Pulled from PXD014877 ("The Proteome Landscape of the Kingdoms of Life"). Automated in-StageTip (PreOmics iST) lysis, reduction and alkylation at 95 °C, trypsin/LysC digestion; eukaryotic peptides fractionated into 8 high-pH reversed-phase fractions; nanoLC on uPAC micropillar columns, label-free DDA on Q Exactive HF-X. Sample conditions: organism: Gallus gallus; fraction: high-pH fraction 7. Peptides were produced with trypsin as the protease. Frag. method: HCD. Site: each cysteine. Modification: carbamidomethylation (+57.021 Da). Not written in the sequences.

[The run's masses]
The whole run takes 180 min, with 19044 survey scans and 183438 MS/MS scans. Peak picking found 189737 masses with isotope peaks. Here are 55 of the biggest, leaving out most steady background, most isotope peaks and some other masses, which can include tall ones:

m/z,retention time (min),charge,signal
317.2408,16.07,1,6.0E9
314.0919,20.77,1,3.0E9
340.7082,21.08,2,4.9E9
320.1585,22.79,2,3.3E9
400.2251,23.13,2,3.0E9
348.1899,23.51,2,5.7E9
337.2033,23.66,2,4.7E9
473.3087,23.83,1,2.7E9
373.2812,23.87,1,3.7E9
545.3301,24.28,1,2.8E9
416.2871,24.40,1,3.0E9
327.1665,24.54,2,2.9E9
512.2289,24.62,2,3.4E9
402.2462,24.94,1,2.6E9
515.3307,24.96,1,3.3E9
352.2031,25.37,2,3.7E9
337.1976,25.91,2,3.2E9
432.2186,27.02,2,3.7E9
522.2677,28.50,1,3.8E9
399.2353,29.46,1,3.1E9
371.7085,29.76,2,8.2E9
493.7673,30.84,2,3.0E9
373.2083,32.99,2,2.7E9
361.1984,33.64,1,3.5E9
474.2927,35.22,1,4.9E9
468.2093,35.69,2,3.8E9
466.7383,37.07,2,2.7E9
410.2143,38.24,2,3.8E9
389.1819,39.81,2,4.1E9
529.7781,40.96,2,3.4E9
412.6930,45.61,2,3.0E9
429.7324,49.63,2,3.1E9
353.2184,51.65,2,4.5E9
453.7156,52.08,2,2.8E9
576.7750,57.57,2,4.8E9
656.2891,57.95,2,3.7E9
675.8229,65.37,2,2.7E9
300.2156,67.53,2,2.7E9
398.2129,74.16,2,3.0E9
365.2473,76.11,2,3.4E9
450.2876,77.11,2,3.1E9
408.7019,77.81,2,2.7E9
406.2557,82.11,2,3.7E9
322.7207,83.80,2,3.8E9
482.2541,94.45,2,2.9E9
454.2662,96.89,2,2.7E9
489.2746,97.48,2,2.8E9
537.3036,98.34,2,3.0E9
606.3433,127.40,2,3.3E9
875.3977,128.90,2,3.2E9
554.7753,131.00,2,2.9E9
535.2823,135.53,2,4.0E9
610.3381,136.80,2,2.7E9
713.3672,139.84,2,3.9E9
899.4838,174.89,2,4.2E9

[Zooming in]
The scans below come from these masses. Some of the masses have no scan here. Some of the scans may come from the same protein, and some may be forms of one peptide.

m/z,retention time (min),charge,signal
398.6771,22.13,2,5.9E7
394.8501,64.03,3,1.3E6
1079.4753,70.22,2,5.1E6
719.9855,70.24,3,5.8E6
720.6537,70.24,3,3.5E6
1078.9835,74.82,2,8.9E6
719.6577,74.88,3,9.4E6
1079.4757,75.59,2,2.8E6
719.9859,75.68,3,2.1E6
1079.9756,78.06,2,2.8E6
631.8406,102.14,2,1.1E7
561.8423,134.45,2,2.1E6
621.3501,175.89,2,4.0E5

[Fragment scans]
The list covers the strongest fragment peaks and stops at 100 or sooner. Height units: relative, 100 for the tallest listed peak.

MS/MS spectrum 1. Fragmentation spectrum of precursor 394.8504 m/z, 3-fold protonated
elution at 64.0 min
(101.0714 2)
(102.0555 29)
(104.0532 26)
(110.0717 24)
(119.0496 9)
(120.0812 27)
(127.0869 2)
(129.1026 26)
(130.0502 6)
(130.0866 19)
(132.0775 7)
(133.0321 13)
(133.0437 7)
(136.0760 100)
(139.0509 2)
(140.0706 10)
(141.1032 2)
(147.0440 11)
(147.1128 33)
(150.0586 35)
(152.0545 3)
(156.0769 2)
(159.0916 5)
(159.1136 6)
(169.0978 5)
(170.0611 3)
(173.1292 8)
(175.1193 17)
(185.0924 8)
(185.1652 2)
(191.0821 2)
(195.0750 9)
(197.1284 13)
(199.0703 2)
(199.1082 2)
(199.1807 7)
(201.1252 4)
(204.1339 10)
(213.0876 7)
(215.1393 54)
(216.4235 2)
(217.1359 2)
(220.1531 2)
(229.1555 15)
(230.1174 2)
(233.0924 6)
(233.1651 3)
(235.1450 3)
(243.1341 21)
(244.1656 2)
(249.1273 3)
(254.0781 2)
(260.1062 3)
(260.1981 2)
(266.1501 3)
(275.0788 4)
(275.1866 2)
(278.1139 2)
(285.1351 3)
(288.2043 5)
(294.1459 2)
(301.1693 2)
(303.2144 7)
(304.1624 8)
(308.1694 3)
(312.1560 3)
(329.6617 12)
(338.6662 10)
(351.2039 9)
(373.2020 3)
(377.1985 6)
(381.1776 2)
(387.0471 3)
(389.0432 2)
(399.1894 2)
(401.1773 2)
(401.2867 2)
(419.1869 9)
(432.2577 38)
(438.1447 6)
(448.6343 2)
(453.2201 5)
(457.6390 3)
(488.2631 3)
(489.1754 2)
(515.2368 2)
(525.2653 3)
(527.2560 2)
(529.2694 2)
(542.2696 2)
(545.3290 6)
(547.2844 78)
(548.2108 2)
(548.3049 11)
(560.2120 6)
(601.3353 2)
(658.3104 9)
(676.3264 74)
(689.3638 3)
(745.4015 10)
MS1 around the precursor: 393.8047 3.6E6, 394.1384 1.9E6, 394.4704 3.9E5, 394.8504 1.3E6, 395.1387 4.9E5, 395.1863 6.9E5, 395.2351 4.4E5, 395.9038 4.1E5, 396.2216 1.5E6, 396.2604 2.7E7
Fragment ions: y1 = 147.1128, y2 = 204.1339, y3 = 351.2039, y4 = 488.2631, y7 = 745.4015, y7++ = 373.2020, y8++ = 453.2201, b2 = 278.1139, b3 = 438.1447, y1-H2O = 129.1026, y1-NH3 = 130.0866, b2-H2O = 260.1062, int GLH = 308.1694, imm. H = 110.0717, imm. F = 120.0812, imm. C(cam) = 133.0437, imm. Y = 136.0760
Likeliest peptide: YNCSGLHFGK (prob. 99%)
Protein: Thioredoxin related transmembrane protein 2 (TMX2, A0A1L1RNA9)

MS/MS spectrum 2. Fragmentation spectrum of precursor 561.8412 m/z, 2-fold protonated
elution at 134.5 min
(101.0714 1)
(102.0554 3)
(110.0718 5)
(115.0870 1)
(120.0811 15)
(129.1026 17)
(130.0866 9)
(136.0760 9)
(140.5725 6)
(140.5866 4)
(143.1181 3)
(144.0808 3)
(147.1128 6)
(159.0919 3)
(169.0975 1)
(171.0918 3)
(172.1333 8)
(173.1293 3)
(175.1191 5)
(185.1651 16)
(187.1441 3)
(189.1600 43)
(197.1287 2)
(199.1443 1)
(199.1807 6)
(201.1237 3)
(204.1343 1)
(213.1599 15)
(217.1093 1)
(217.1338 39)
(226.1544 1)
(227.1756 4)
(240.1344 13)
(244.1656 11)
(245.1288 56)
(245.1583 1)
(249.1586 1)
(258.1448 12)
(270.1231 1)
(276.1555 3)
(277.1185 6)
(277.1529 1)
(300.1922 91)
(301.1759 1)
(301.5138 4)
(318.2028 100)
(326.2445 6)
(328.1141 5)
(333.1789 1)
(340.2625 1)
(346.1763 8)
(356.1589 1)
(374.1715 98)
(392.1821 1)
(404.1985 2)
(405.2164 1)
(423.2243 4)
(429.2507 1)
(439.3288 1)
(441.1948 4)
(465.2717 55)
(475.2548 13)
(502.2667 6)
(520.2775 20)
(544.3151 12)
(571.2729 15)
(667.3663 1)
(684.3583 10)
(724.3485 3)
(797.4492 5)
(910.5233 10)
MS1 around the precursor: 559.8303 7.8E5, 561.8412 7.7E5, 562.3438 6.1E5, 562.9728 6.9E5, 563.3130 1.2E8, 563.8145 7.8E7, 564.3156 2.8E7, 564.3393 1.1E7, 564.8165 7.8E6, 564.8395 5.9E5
Fragment ions: y1 = 147.1128, y2 = 244.1656, y5 = 571.2729, y6 = 684.3583, y7 = 797.4492, y8 = 910.5233, b2 = 213.1599, b3 = 326.2445, b4 = 439.3288, y1-H2O = 129.1026, y1-NH3 = 130.0866, y2-H2O = 226.1544, a2 = 185.1651
Likeliest peptide: IVLILPDDPK (prob. 85%); alternatively anything else (prob. 15%)
Protein: Establishment of sister chromatid cohesion N-acetyltransferase 2 (ESCO2, A0A8V0YD25)

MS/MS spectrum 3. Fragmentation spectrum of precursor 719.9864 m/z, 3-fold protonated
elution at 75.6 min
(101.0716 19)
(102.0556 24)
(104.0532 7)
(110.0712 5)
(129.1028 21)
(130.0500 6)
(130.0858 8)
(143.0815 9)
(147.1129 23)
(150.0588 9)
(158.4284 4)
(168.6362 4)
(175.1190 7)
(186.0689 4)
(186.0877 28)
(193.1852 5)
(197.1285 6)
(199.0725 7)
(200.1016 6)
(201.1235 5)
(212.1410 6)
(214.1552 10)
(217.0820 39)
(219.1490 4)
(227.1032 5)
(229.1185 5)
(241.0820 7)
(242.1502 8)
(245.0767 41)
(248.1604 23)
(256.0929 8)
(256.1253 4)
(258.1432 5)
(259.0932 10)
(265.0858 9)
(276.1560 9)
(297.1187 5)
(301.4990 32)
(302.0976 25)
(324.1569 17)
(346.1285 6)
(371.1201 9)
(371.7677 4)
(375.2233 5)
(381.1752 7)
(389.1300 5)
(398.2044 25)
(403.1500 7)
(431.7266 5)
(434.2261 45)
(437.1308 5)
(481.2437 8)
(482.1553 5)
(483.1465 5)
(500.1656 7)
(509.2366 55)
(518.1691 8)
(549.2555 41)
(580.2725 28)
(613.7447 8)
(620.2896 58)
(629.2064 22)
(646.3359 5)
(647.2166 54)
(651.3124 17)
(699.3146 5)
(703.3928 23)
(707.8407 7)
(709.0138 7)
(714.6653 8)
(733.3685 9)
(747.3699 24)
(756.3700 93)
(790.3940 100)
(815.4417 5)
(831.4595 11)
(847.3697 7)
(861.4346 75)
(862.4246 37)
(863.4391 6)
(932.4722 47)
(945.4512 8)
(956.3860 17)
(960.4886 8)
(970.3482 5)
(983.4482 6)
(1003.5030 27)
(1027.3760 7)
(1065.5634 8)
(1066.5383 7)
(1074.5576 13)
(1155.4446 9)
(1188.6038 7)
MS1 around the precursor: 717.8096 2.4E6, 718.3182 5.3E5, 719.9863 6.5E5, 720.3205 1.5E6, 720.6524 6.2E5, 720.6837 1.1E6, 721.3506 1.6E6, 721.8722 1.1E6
Fragment ions: y1 = 147.1129, y2 = 248.1604, y4 = 434.2261, y5 = 549.2555, y6 = 620.2896, y7 = 733.3685, y8 = 790.3940, y9 = 861.4346, y10 = 932.4722, y11 = 1003.5030, y15++ = 707.8407, y16++ = 756.3700, b2 = 245.0767, b3 = 302.0976, b4 = 389.1300, b5 = 518.1691, b6 = 647.2166, b10 = 1027.3760, b11 = 1155.4446, y1-H2O = 129.1028, y1-NH3 = 130.0858, y16-H2O++ = 747.3699, b4-H2O = 371.1201, b5-H2O = 500.1656, b6-H2O = 629.2064, a2 = 217.0820, int AA = 143.0815, int GQ = 186.0877, int QA = 200.1016, int EP = 227.1032, int EE-H2O = 241.0820, int AGL = 242.1502, int EE = 259.0932, int EPP = 324.1569, int PPEG = 381.1752, int PPEGQ = 509.2366, int PPEGQA = 580.2725, imm. Q = 101.0716, imm. E = 102.0556
Likeliest peptide: DEGSEEPPEGQAAAGLAN(+0.98)GETK (prob. 99%)
Protein: Thioredoxin related transmembrane protein 2 (TMX2, A0A1L1RNA9)

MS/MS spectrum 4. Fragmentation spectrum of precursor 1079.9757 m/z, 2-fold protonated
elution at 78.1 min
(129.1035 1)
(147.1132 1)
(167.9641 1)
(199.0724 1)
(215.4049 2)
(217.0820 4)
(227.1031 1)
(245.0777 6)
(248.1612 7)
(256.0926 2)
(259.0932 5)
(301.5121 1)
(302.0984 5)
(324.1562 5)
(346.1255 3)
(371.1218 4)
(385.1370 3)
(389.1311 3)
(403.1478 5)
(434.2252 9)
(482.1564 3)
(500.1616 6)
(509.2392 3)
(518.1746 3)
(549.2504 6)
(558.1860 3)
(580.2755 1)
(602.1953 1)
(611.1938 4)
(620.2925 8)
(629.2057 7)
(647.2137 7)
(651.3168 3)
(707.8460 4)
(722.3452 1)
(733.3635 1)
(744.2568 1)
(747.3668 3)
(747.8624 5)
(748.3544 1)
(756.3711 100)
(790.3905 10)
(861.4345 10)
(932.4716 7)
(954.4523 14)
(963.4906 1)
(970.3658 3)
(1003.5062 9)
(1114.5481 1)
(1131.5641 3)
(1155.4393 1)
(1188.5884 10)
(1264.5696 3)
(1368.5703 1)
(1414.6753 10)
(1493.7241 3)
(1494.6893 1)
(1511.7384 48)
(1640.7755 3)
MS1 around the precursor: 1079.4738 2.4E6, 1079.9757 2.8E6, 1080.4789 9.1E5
Fragment ions: y1 = 147.1132, y2 = 248.1612, y4 = 434.2252, y5 = 549.2504, y6 = 620.2925, y8 = 790.3905, y9 = 861.4345, y10 = 932.4716, y11 = 1003.5062, y12 = 1131.5641, y13 = 1188.5884, y15 = 1414.6753, y15++ = 707.8460, y16 = 1511.7384, y16++ = 756.3711, y17 = 1640.7755, b2 = 245.0777, b3 = 302.0984, b4 = 389.1311, b5 = 518.1746, b6 = 647.2137, b9 = 970.3658, b11 = 1155.4393, b14 = 1368.5703, y1-H2O = 129.1035, y12-NH3 = 1114.5481, y16-H2O = 1493.7241, y16-H2O++ = 747.3668, y16-NH3++ = 747.8624, b4-H2O = 371.1218, b5-H2O = 500.1616, b6-H2O = 629.2057, a2 = 217.0820, int EP = 227.1031, int EE = 259.0932, int EPP = 324.1562, int SEE = 346.1255, int EGSE = 403.1478, int PPEGQ = 509.2392, int PPEGQA = 580.2755
Likeliest peptide: DEGSEEPPEGQAAAGLAN(+0.98)GETK with an M+1 precursor (prob. 90%)
Protein: Thioredoxin related transmembrane protein 2 (TMX2, A0A1L1RNA9)

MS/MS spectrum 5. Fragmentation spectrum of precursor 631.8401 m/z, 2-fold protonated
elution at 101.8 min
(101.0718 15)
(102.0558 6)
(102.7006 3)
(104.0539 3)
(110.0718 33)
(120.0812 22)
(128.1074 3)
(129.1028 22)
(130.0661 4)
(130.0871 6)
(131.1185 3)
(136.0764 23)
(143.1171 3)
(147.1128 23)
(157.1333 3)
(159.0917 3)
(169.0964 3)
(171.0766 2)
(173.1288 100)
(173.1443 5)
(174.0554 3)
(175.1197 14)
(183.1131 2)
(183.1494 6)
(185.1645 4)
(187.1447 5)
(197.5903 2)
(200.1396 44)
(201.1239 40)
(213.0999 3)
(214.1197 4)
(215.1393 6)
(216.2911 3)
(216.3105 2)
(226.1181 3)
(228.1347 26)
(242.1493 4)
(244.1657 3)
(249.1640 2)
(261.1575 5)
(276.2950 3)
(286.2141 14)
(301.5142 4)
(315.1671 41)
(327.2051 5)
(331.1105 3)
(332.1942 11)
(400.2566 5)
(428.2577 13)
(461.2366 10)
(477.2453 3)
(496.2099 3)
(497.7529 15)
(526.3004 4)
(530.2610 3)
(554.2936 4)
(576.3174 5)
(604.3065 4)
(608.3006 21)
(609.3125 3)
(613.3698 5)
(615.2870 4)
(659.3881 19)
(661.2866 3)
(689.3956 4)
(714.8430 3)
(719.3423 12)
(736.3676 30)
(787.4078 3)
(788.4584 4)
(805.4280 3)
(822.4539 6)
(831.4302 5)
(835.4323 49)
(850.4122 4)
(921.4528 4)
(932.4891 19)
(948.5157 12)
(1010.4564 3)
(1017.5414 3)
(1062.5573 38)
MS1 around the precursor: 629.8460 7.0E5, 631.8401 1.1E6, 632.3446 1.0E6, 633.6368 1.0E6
Fragment ions: y1 = 147.1128, y2 = 261.1575, y3 = 332.1942, y4 = 461.2366, y5 = 608.3006, y6 = 736.3676, y7 = 835.4323, y8 = 948.5157, y9 = 1062.5573, b2 = 201.1239, b3 = 315.1671, b4 = 428.2577, y1-H2O = 129.1028, y1-NH3 = 130.0871, y6-NH3 = 719.3423, b2-H2O = 183.1131, a2 = 173.1288, a4 = 400.2566, int NI-CO = 200.1396, int VN = 214.1197, int NI = 228.1347, int VNI = 327.2051, imm. Q = 101.0718, imm. E = 102.0558, imm. F = 120.0812
Likeliest peptide: TVNIVQFEANK (prob. 99%)
Protein: Glycine--tRNA ligase (RCJMB04_34b10, Q5ZHR4)

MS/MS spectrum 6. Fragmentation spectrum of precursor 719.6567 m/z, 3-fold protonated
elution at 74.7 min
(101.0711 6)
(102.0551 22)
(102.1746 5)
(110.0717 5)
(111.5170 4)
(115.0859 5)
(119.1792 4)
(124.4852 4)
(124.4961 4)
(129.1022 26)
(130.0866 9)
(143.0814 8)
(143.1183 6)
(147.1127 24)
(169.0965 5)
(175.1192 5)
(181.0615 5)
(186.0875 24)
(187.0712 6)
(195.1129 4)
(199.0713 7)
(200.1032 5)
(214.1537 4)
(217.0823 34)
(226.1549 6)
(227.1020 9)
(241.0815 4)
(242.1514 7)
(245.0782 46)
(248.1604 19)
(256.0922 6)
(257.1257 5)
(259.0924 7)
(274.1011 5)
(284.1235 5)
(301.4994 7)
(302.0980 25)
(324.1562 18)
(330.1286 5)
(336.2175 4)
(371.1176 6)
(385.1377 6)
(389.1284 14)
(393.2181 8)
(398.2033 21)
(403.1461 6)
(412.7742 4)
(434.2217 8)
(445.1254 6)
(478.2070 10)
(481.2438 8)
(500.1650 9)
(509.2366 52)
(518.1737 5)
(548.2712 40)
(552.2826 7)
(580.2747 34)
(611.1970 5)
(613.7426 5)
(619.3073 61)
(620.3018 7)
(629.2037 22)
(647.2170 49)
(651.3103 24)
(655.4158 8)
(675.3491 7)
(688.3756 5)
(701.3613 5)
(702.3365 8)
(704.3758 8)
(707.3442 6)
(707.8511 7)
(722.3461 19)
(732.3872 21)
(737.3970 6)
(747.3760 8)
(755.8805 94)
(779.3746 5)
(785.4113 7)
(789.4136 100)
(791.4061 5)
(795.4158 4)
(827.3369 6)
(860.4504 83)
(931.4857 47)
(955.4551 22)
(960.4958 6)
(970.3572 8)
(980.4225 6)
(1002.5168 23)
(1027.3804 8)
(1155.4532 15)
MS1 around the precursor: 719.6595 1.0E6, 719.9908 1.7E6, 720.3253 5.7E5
Compared with scan 3, this peptide measures about 0.99 Da lighter. Recurring here: that scan's b4, b5, b6, b10, b11, y1, y2 and y4. Moved by the same mass: that scan's y5 to 548.2712, y6 to 619.3073, y7 to 732.3872, y8 to 789.4136, y9 to 860.4504.
Fragment ions: y1 = 147.1127, y2 = 248.1604, y4 = 434.2217, y5 = 548.2712, y6 = 619.3073, y7 = 732.3872, y8 = 789.4136, y9 = 860.4504, y10 = 931.4857, y11 = 1002.5168, y15++ = 707.3442, y16++ = 755.8805, b2 = 245.0782, b3 = 302.0980, b4 = 389.1284, b5 = 518.1737, b6 = 647.2170, b9 = 970.3572, b10 = 1027.3804, b11 = 1155.4532, y1-H2O = 129.1022, y1-NH3 = 130.0866, y16-NH3++ = 747.3760, b4-H2O = 371.1176, b5-H2O = 500.1650, b6-H2O = 629.2037, a2 = 217.0823, a3 = 274.1011, int AA-CO = 115.0859, int AA = 143.0814, int GQ = 186.0875, int EG = 187.0712, int PP = 195.1129, int QA = 200.1032, int EP = 227.1020, int EE-H2O = 241.0815, int AGL = 242.1514, int GQA = 257.1257, int EE = 259.0924, int PEG = 284.1235, int EPP = 324.1562, int EGSE = 403.1461, int PPEGQ = 509.2366, int PPEGQA = 580.2747, imm. Q = 101.0711, imm. E = 102.0551, y15++ isotope = 707.8511
Likeliest peptide: DEGSEEPPEGQAAAGLANGETK (prob. 99%)
Protein: Thioredoxin related transmembrane protein 2 (TMX2, A0A1L1RNA9)

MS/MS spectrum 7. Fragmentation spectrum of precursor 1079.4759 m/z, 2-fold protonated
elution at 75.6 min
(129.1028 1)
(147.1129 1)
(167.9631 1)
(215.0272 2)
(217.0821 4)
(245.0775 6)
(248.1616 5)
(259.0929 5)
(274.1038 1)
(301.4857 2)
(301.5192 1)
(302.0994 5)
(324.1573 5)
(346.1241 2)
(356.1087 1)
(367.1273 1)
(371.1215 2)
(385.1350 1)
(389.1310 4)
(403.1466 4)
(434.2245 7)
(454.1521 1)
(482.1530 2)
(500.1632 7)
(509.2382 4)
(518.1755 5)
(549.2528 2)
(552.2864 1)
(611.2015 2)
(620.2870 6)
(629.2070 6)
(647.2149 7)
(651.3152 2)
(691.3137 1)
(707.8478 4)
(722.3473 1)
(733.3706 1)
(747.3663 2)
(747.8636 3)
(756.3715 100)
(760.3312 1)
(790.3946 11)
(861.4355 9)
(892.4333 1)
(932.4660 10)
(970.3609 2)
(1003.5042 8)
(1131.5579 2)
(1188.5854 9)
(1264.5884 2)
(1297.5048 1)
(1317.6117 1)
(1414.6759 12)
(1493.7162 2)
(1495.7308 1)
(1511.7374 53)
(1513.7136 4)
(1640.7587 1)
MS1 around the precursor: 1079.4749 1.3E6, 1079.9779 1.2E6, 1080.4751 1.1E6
The same neutral mass as scan 3, at another charge and at about the same time. The peaks in common include scan 3's y6, y7, y8, y9, y10, y11, y15++ and y16++.
Fragment ions: y1 = 147.1129, y2 = 248.1616, y4 = 434.2245, y5 = 549.2528, y6 = 620.2870, y7 = 733.3706, y8 = 790.3946, y9 = 861.4355, y10 = 932.4660, y11 = 1003.5042, y12 = 1131.5579, y13 = 1188.5854, y14 = 1317.6117, y15 = 1414.6759, y15++ = 707.8478, y16 = 1511.7374, y16++ = 756.3715, y17 = 1640.7587, b2 = 245.0775, b3 = 302.0994, b4 = 389.1310, b5 = 518.1755, b6 = 647.2149, b9 = 970.3609, b13 = 1297.5048, y1-H2O = 129.1028, y16-H2O = 1493.7162, y16-H2O++ = 747.3663, y16-NH3++ = 747.8636, b4-H2O = 371.1215, b5-H2O = 500.1632, b6-H2O = 629.2070, a2 = 217.0821, a3 = 274.1038, int EE = 259.0929, int EPP = 324.1573, int SEE = 346.1241, int EGSE = 403.1466, int PPEGQ = 509.2382
Likeliest peptide: DEGSEEPPEGQAAAGLAN(+0.98)GETK (prob. 99%)
Protein: Thioredoxin related transmembrane protein 2 (TMX2, A0A1L1RNA9)

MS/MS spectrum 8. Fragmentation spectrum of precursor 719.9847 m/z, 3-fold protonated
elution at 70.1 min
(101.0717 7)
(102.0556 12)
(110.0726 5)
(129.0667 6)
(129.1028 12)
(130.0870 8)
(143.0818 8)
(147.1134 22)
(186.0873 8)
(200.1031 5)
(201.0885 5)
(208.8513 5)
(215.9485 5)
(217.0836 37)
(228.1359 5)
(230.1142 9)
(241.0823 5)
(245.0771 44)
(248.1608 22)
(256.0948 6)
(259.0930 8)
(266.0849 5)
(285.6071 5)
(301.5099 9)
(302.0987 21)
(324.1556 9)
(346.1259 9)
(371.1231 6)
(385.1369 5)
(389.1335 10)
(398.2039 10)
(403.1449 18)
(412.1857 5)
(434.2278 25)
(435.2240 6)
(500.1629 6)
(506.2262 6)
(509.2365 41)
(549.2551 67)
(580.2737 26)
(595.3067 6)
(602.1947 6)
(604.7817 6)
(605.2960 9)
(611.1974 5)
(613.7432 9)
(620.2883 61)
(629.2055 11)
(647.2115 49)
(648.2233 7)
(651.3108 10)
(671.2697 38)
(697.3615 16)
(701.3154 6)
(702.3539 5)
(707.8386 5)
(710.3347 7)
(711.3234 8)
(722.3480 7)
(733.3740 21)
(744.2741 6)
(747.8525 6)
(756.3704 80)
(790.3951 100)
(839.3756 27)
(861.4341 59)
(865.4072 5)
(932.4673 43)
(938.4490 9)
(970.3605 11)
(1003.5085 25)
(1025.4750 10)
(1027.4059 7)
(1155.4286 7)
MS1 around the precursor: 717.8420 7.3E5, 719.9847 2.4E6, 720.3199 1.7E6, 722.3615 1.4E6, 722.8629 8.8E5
Same neutral mass as scan 7, in a different charge state, but 5 min earlier. Shared peaks include scan 7's y6, y7, y8, y9, y10, y11, y15++ and y16++.
Fragment ions: y1 = 147.1134, y2 = 248.1608, y4 = 434.2278, y5 = 549.2551, y6 = 620.2883, y7 = 733.3740, y8 = 790.3951, y9 = 861.4341, y10 = 932.4673, y11 = 1003.5085, y15++ = 707.8386, y16++ = 756.3704, b2 = 245.0771, b3 = 302.0987, b4 = 389.1335, b6 = 647.2115, b7 = 744.2741, b9 = 970.3605, b11 = 1155.4286, y1-H2O = 129.1028, y1-NH3 = 130.0870, y16-NH3++ = 747.8525, b4-H2O = 371.1231, b5-H2O = 500.1629, b6-H2O = 629.2055, a2 = 217.0836, int AG = 129.0667, int AA = 143.0818, int GQ = 186.0873, int QA = 200.1031, int EE-H2O = 241.0823, int EE = 259.0930, int EPP = 324.1556, int SEE = 346.1259, int EGSE = 403.1449, int PEGQ = 412.1857, int PPEGQ = 509.2365, int PPEGQA = 580.2737, imm. Q = 101.0717, imm. E = 102.0556
Likeliest peptide: DEGSEEPPEGQAAAGLAN(+0.98)GETK (prob. 99%)
Protein: Thioredoxin related transmembrane protein 2 (TMX2, A0A1L1RNA9)

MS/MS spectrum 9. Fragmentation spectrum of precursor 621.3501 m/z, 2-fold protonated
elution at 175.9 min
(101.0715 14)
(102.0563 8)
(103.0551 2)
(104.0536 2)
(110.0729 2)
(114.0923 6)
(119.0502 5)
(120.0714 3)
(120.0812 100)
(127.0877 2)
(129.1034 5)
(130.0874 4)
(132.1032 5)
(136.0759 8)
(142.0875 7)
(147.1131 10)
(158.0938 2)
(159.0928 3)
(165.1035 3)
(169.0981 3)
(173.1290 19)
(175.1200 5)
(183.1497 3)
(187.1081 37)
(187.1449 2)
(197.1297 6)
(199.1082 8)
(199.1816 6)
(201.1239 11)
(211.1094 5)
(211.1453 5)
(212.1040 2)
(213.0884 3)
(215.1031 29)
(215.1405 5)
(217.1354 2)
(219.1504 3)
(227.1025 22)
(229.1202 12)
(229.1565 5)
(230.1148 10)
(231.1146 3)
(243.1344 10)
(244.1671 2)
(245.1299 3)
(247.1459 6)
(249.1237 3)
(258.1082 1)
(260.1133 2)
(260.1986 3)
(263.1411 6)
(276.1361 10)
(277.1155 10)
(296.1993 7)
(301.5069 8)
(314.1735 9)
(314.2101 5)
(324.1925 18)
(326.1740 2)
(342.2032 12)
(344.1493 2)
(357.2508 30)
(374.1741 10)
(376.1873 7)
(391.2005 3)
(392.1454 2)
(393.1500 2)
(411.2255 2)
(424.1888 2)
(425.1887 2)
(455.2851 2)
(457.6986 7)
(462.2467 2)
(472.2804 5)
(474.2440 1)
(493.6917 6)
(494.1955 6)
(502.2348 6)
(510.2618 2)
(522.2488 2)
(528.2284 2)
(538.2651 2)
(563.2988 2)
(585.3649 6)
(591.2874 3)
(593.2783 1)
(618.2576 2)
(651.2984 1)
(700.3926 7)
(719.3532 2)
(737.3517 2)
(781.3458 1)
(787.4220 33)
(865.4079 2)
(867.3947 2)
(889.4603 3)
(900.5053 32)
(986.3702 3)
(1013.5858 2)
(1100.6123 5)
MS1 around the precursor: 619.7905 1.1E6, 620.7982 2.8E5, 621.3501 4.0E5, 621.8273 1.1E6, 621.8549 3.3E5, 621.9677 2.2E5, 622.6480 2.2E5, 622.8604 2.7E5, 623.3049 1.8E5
Fragment ions: y1 = 147.1131, y2 = 260.1986, y3 = 357.2508, y4 = 472.2804, y5 = 585.3649, y6 = 700.3926, y7 = 787.4220, y8 = 900.5053, y9 = 1013.5858, y10 = 1100.6123, b1 = 142.0875, b2 = 229.1202, b3 = 342.2032, b4 = 455.2851, y1-H2O = 129.1034, y1-NH3 = 130.0874, b2-H2O = 211.1094, b3-H2O = 324.1925, a1 = 114.0923, a2 = 201.1239, a3 = 314.2101, int LDP = 326.1740, int DLD = 344.1493
Likeliest peptide: (+42.01)-VSIISDLDPLK (prob. 50%); alternatively (+42.01)-VSLISDLDPLK (prob. 50%)
These differ only by I and L, which have the same mass.
Protein: CUGBP Elav-like family member 2 (CELF2, A0A8V0XVD8)

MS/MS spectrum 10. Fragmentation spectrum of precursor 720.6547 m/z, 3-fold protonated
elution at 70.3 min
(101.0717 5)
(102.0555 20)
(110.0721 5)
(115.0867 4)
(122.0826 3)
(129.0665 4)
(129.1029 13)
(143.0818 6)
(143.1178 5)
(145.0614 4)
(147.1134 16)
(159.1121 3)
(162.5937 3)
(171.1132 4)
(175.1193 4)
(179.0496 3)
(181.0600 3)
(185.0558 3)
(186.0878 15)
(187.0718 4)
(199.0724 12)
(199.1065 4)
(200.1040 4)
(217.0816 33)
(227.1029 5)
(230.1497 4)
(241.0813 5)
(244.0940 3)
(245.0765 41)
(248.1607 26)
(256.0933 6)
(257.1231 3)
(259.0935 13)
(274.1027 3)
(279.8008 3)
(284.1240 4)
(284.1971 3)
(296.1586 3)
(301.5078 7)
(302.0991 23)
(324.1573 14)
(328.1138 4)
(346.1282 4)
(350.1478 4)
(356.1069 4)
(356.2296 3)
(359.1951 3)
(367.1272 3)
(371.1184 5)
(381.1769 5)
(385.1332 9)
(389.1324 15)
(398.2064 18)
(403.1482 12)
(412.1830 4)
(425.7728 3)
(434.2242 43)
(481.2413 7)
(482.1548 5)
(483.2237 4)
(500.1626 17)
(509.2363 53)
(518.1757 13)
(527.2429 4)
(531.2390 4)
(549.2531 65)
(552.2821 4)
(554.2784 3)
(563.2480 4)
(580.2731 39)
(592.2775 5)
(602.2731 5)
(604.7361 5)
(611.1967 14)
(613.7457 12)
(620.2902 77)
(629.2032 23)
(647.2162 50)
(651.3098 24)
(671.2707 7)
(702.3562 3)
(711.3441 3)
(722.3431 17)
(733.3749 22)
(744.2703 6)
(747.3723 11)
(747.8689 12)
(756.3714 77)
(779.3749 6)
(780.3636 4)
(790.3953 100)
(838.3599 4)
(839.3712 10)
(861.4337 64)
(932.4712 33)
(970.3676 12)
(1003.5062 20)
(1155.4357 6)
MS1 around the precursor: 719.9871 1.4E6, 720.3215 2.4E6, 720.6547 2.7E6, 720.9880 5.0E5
Fragment ions: y1 = 147.1134, y2 = 248.1607, y4 = 434.2242, y5 = 549.2531, y6 = 620.2902, y7 = 733.3749, y8 = 790.3953, y9 = 861.4337, y10 = 932.4712, y11 = 1003.5062, y16++ = 756.3714, b2 = 245.0765, b3 = 302.0991, b4 = 389.1324, b5 = 518.1757, b6 = 647.2162, b7 = 744.2703, b9 = 970.3676, y1-H2O = 129.1029, y2-H2O = 230.1497, y3-H2O = 359.1951, y5-H2O = 531.2390, y16-H2O++ = 747.3723, b4-H2O = 371.1184, b5-H2O = 500.1626, b6-H2O = 629.2032, a2 = 217.0816, a3 = 274.1027, int AA-CO = 115.0867, int AG = 129.0665, int AA = 143.0818, int GL-CO = 143.1178, int GS = 145.0614, int GL = 171.1132, int GQ = 186.0878, int EG = 187.0718, int EP-CO = 199.1065, int QA = 200.1040, int EP = 227.1029, int EE-H2O = 241.0813, int AN(+0.98)G = 244.0940, int GQA = 257.1231, int EE = 259.0935, int PEG = 284.1240, int EPP = 324.1573, int SEE-H2O = 328.1138, int SEE = 346.1282, int PPEG = 381.1769, int EGSE = 403.1482, int PEGQ = 412.1830, int PEGQA = 483.2237, int PPEGQ = 509.2363, int PPEGQA = 580.2731, imm. Q = 101.0717, imm. E = 102.0555, y16-H2O++ isotope = 747.8689
Likeliest peptide: DEGSEEPPEGQAAAGLAN(+0.98)GETK with an M+2 precursor (prob. 90%)
Protein: Thioredoxin related transmembrane protein 2 (TMX2, A0A1L1RNA9)

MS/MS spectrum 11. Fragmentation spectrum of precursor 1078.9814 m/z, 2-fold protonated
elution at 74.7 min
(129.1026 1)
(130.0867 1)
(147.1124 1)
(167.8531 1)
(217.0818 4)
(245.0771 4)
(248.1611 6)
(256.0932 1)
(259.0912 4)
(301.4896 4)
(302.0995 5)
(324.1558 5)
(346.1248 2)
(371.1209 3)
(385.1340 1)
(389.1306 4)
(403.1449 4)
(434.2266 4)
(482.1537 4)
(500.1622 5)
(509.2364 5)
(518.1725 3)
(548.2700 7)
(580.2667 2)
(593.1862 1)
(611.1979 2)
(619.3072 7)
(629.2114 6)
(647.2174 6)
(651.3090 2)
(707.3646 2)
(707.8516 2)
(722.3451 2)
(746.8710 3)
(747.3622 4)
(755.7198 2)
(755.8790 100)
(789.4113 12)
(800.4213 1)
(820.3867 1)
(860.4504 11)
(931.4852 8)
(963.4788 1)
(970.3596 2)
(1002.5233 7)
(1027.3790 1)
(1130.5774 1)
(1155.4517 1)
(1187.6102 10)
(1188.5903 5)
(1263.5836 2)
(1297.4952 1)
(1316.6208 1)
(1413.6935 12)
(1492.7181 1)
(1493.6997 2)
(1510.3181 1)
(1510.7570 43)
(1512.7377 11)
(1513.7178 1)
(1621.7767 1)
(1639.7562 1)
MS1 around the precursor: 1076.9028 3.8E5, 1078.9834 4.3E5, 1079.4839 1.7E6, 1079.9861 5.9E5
Same neutral mass as scan 6, at another charge and at about the same time. Shared peaks include that scan's y4, y5, y6, y8, y9, y10, y11 and y16++.
Fragment ions: y1 = 147.1124, y2 = 248.1611, y4 = 434.2266, y5 = 548.2700, y6 = 619.3072, y8 = 789.4113, y9 = 860.4504, y10 = 931.4852, y11 = 1002.5233, y12 = 1130.5774, y13 = 1187.6102, y14 = 1316.6208, y15 = 1413.6935, y15++ = 707.3646, y16 = 1510.7570, y16++ = 755.8790, y17++ = 820.3867, b2 = 245.0771, b3 = 302.0995, b4 = 389.1306, b5 = 518.1725, b6 = 647.2174, b9 = 970.3596, b10 = 1027.3790, b11 = 1155.4517, b13 = 1297.4952, y1-H2O = 129.1026, y1-NH3 = 130.0867, y16-H2O = 1492.7181, y16-NH3 = 1493.6997, y16-H2O++ = 746.8710, y16-NH3++ = 747.3622, y17-H2O = 1621.7767, b4-H2O = 371.1209, b5-H2O = 500.1622, b6-H2O = 629.2114, a2 = 217.0818, int EE = 259.0912, int EPP = 324.1558, int SEE = 346.1248, int EGSE = 403.1449, int PPEGQ = 509.2364
Likeliest peptide: DEGSEEPPEGQAAAGLANGETK (prob. 99%)
Protein: Thioredoxin related transmembrane protein 2 (TMX2, A0A1L1RNA9)

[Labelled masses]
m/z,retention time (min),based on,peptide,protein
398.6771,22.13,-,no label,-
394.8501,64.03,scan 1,YNCSGLHFGK,TMX2
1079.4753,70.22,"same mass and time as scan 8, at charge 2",DEGSEEPPEGQAAAGLAN(+0.98)GETK,TMX2
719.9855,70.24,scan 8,DEGSEEPPEGQAAAGLAN(+0.98)GETK,TMX2
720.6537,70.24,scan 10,DEGSEEPPEGQAAAGLAN(+0.98)GETK with an M+2 precursor,TMX2
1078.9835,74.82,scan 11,DEGSEEPPEGQAAAGLANGETK,TMX2
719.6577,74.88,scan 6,DEGSEEPPEGQAAAGLANGETK,TMX2
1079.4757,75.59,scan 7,DEGSEEPPEGQAAAGLAN(+0.98)GETK,TMX2
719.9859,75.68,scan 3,DEGSEEPPEGQAAAGLAN(+0.98)GETK,TMX2
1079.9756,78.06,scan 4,DEGSEEPPEGQAAAGLAN(+0.98)GETK with an M+1 precursor,TMX2
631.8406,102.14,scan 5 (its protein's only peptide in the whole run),TVNIVQFEANK,Glycine--tRNA ligase (Q5ZHR4) (rests on one peptide)
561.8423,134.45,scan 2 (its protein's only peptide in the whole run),IVLILPDDPK,ESCO2 (rests on one peptide)
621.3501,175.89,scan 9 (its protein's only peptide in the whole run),(+42.01)-VSIISDLDPLK (I or L uncertain),CELF2 (rests on one peptide)

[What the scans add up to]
- Scans 1, 3, 4, 6, 7, 8, 10 and 11: 2 peptides of Thioredoxin related transmembrane protein 2 (TMX2, A0A1L1RNA9). These scans cover residues 184-193 and 302-323 of its 326 residues.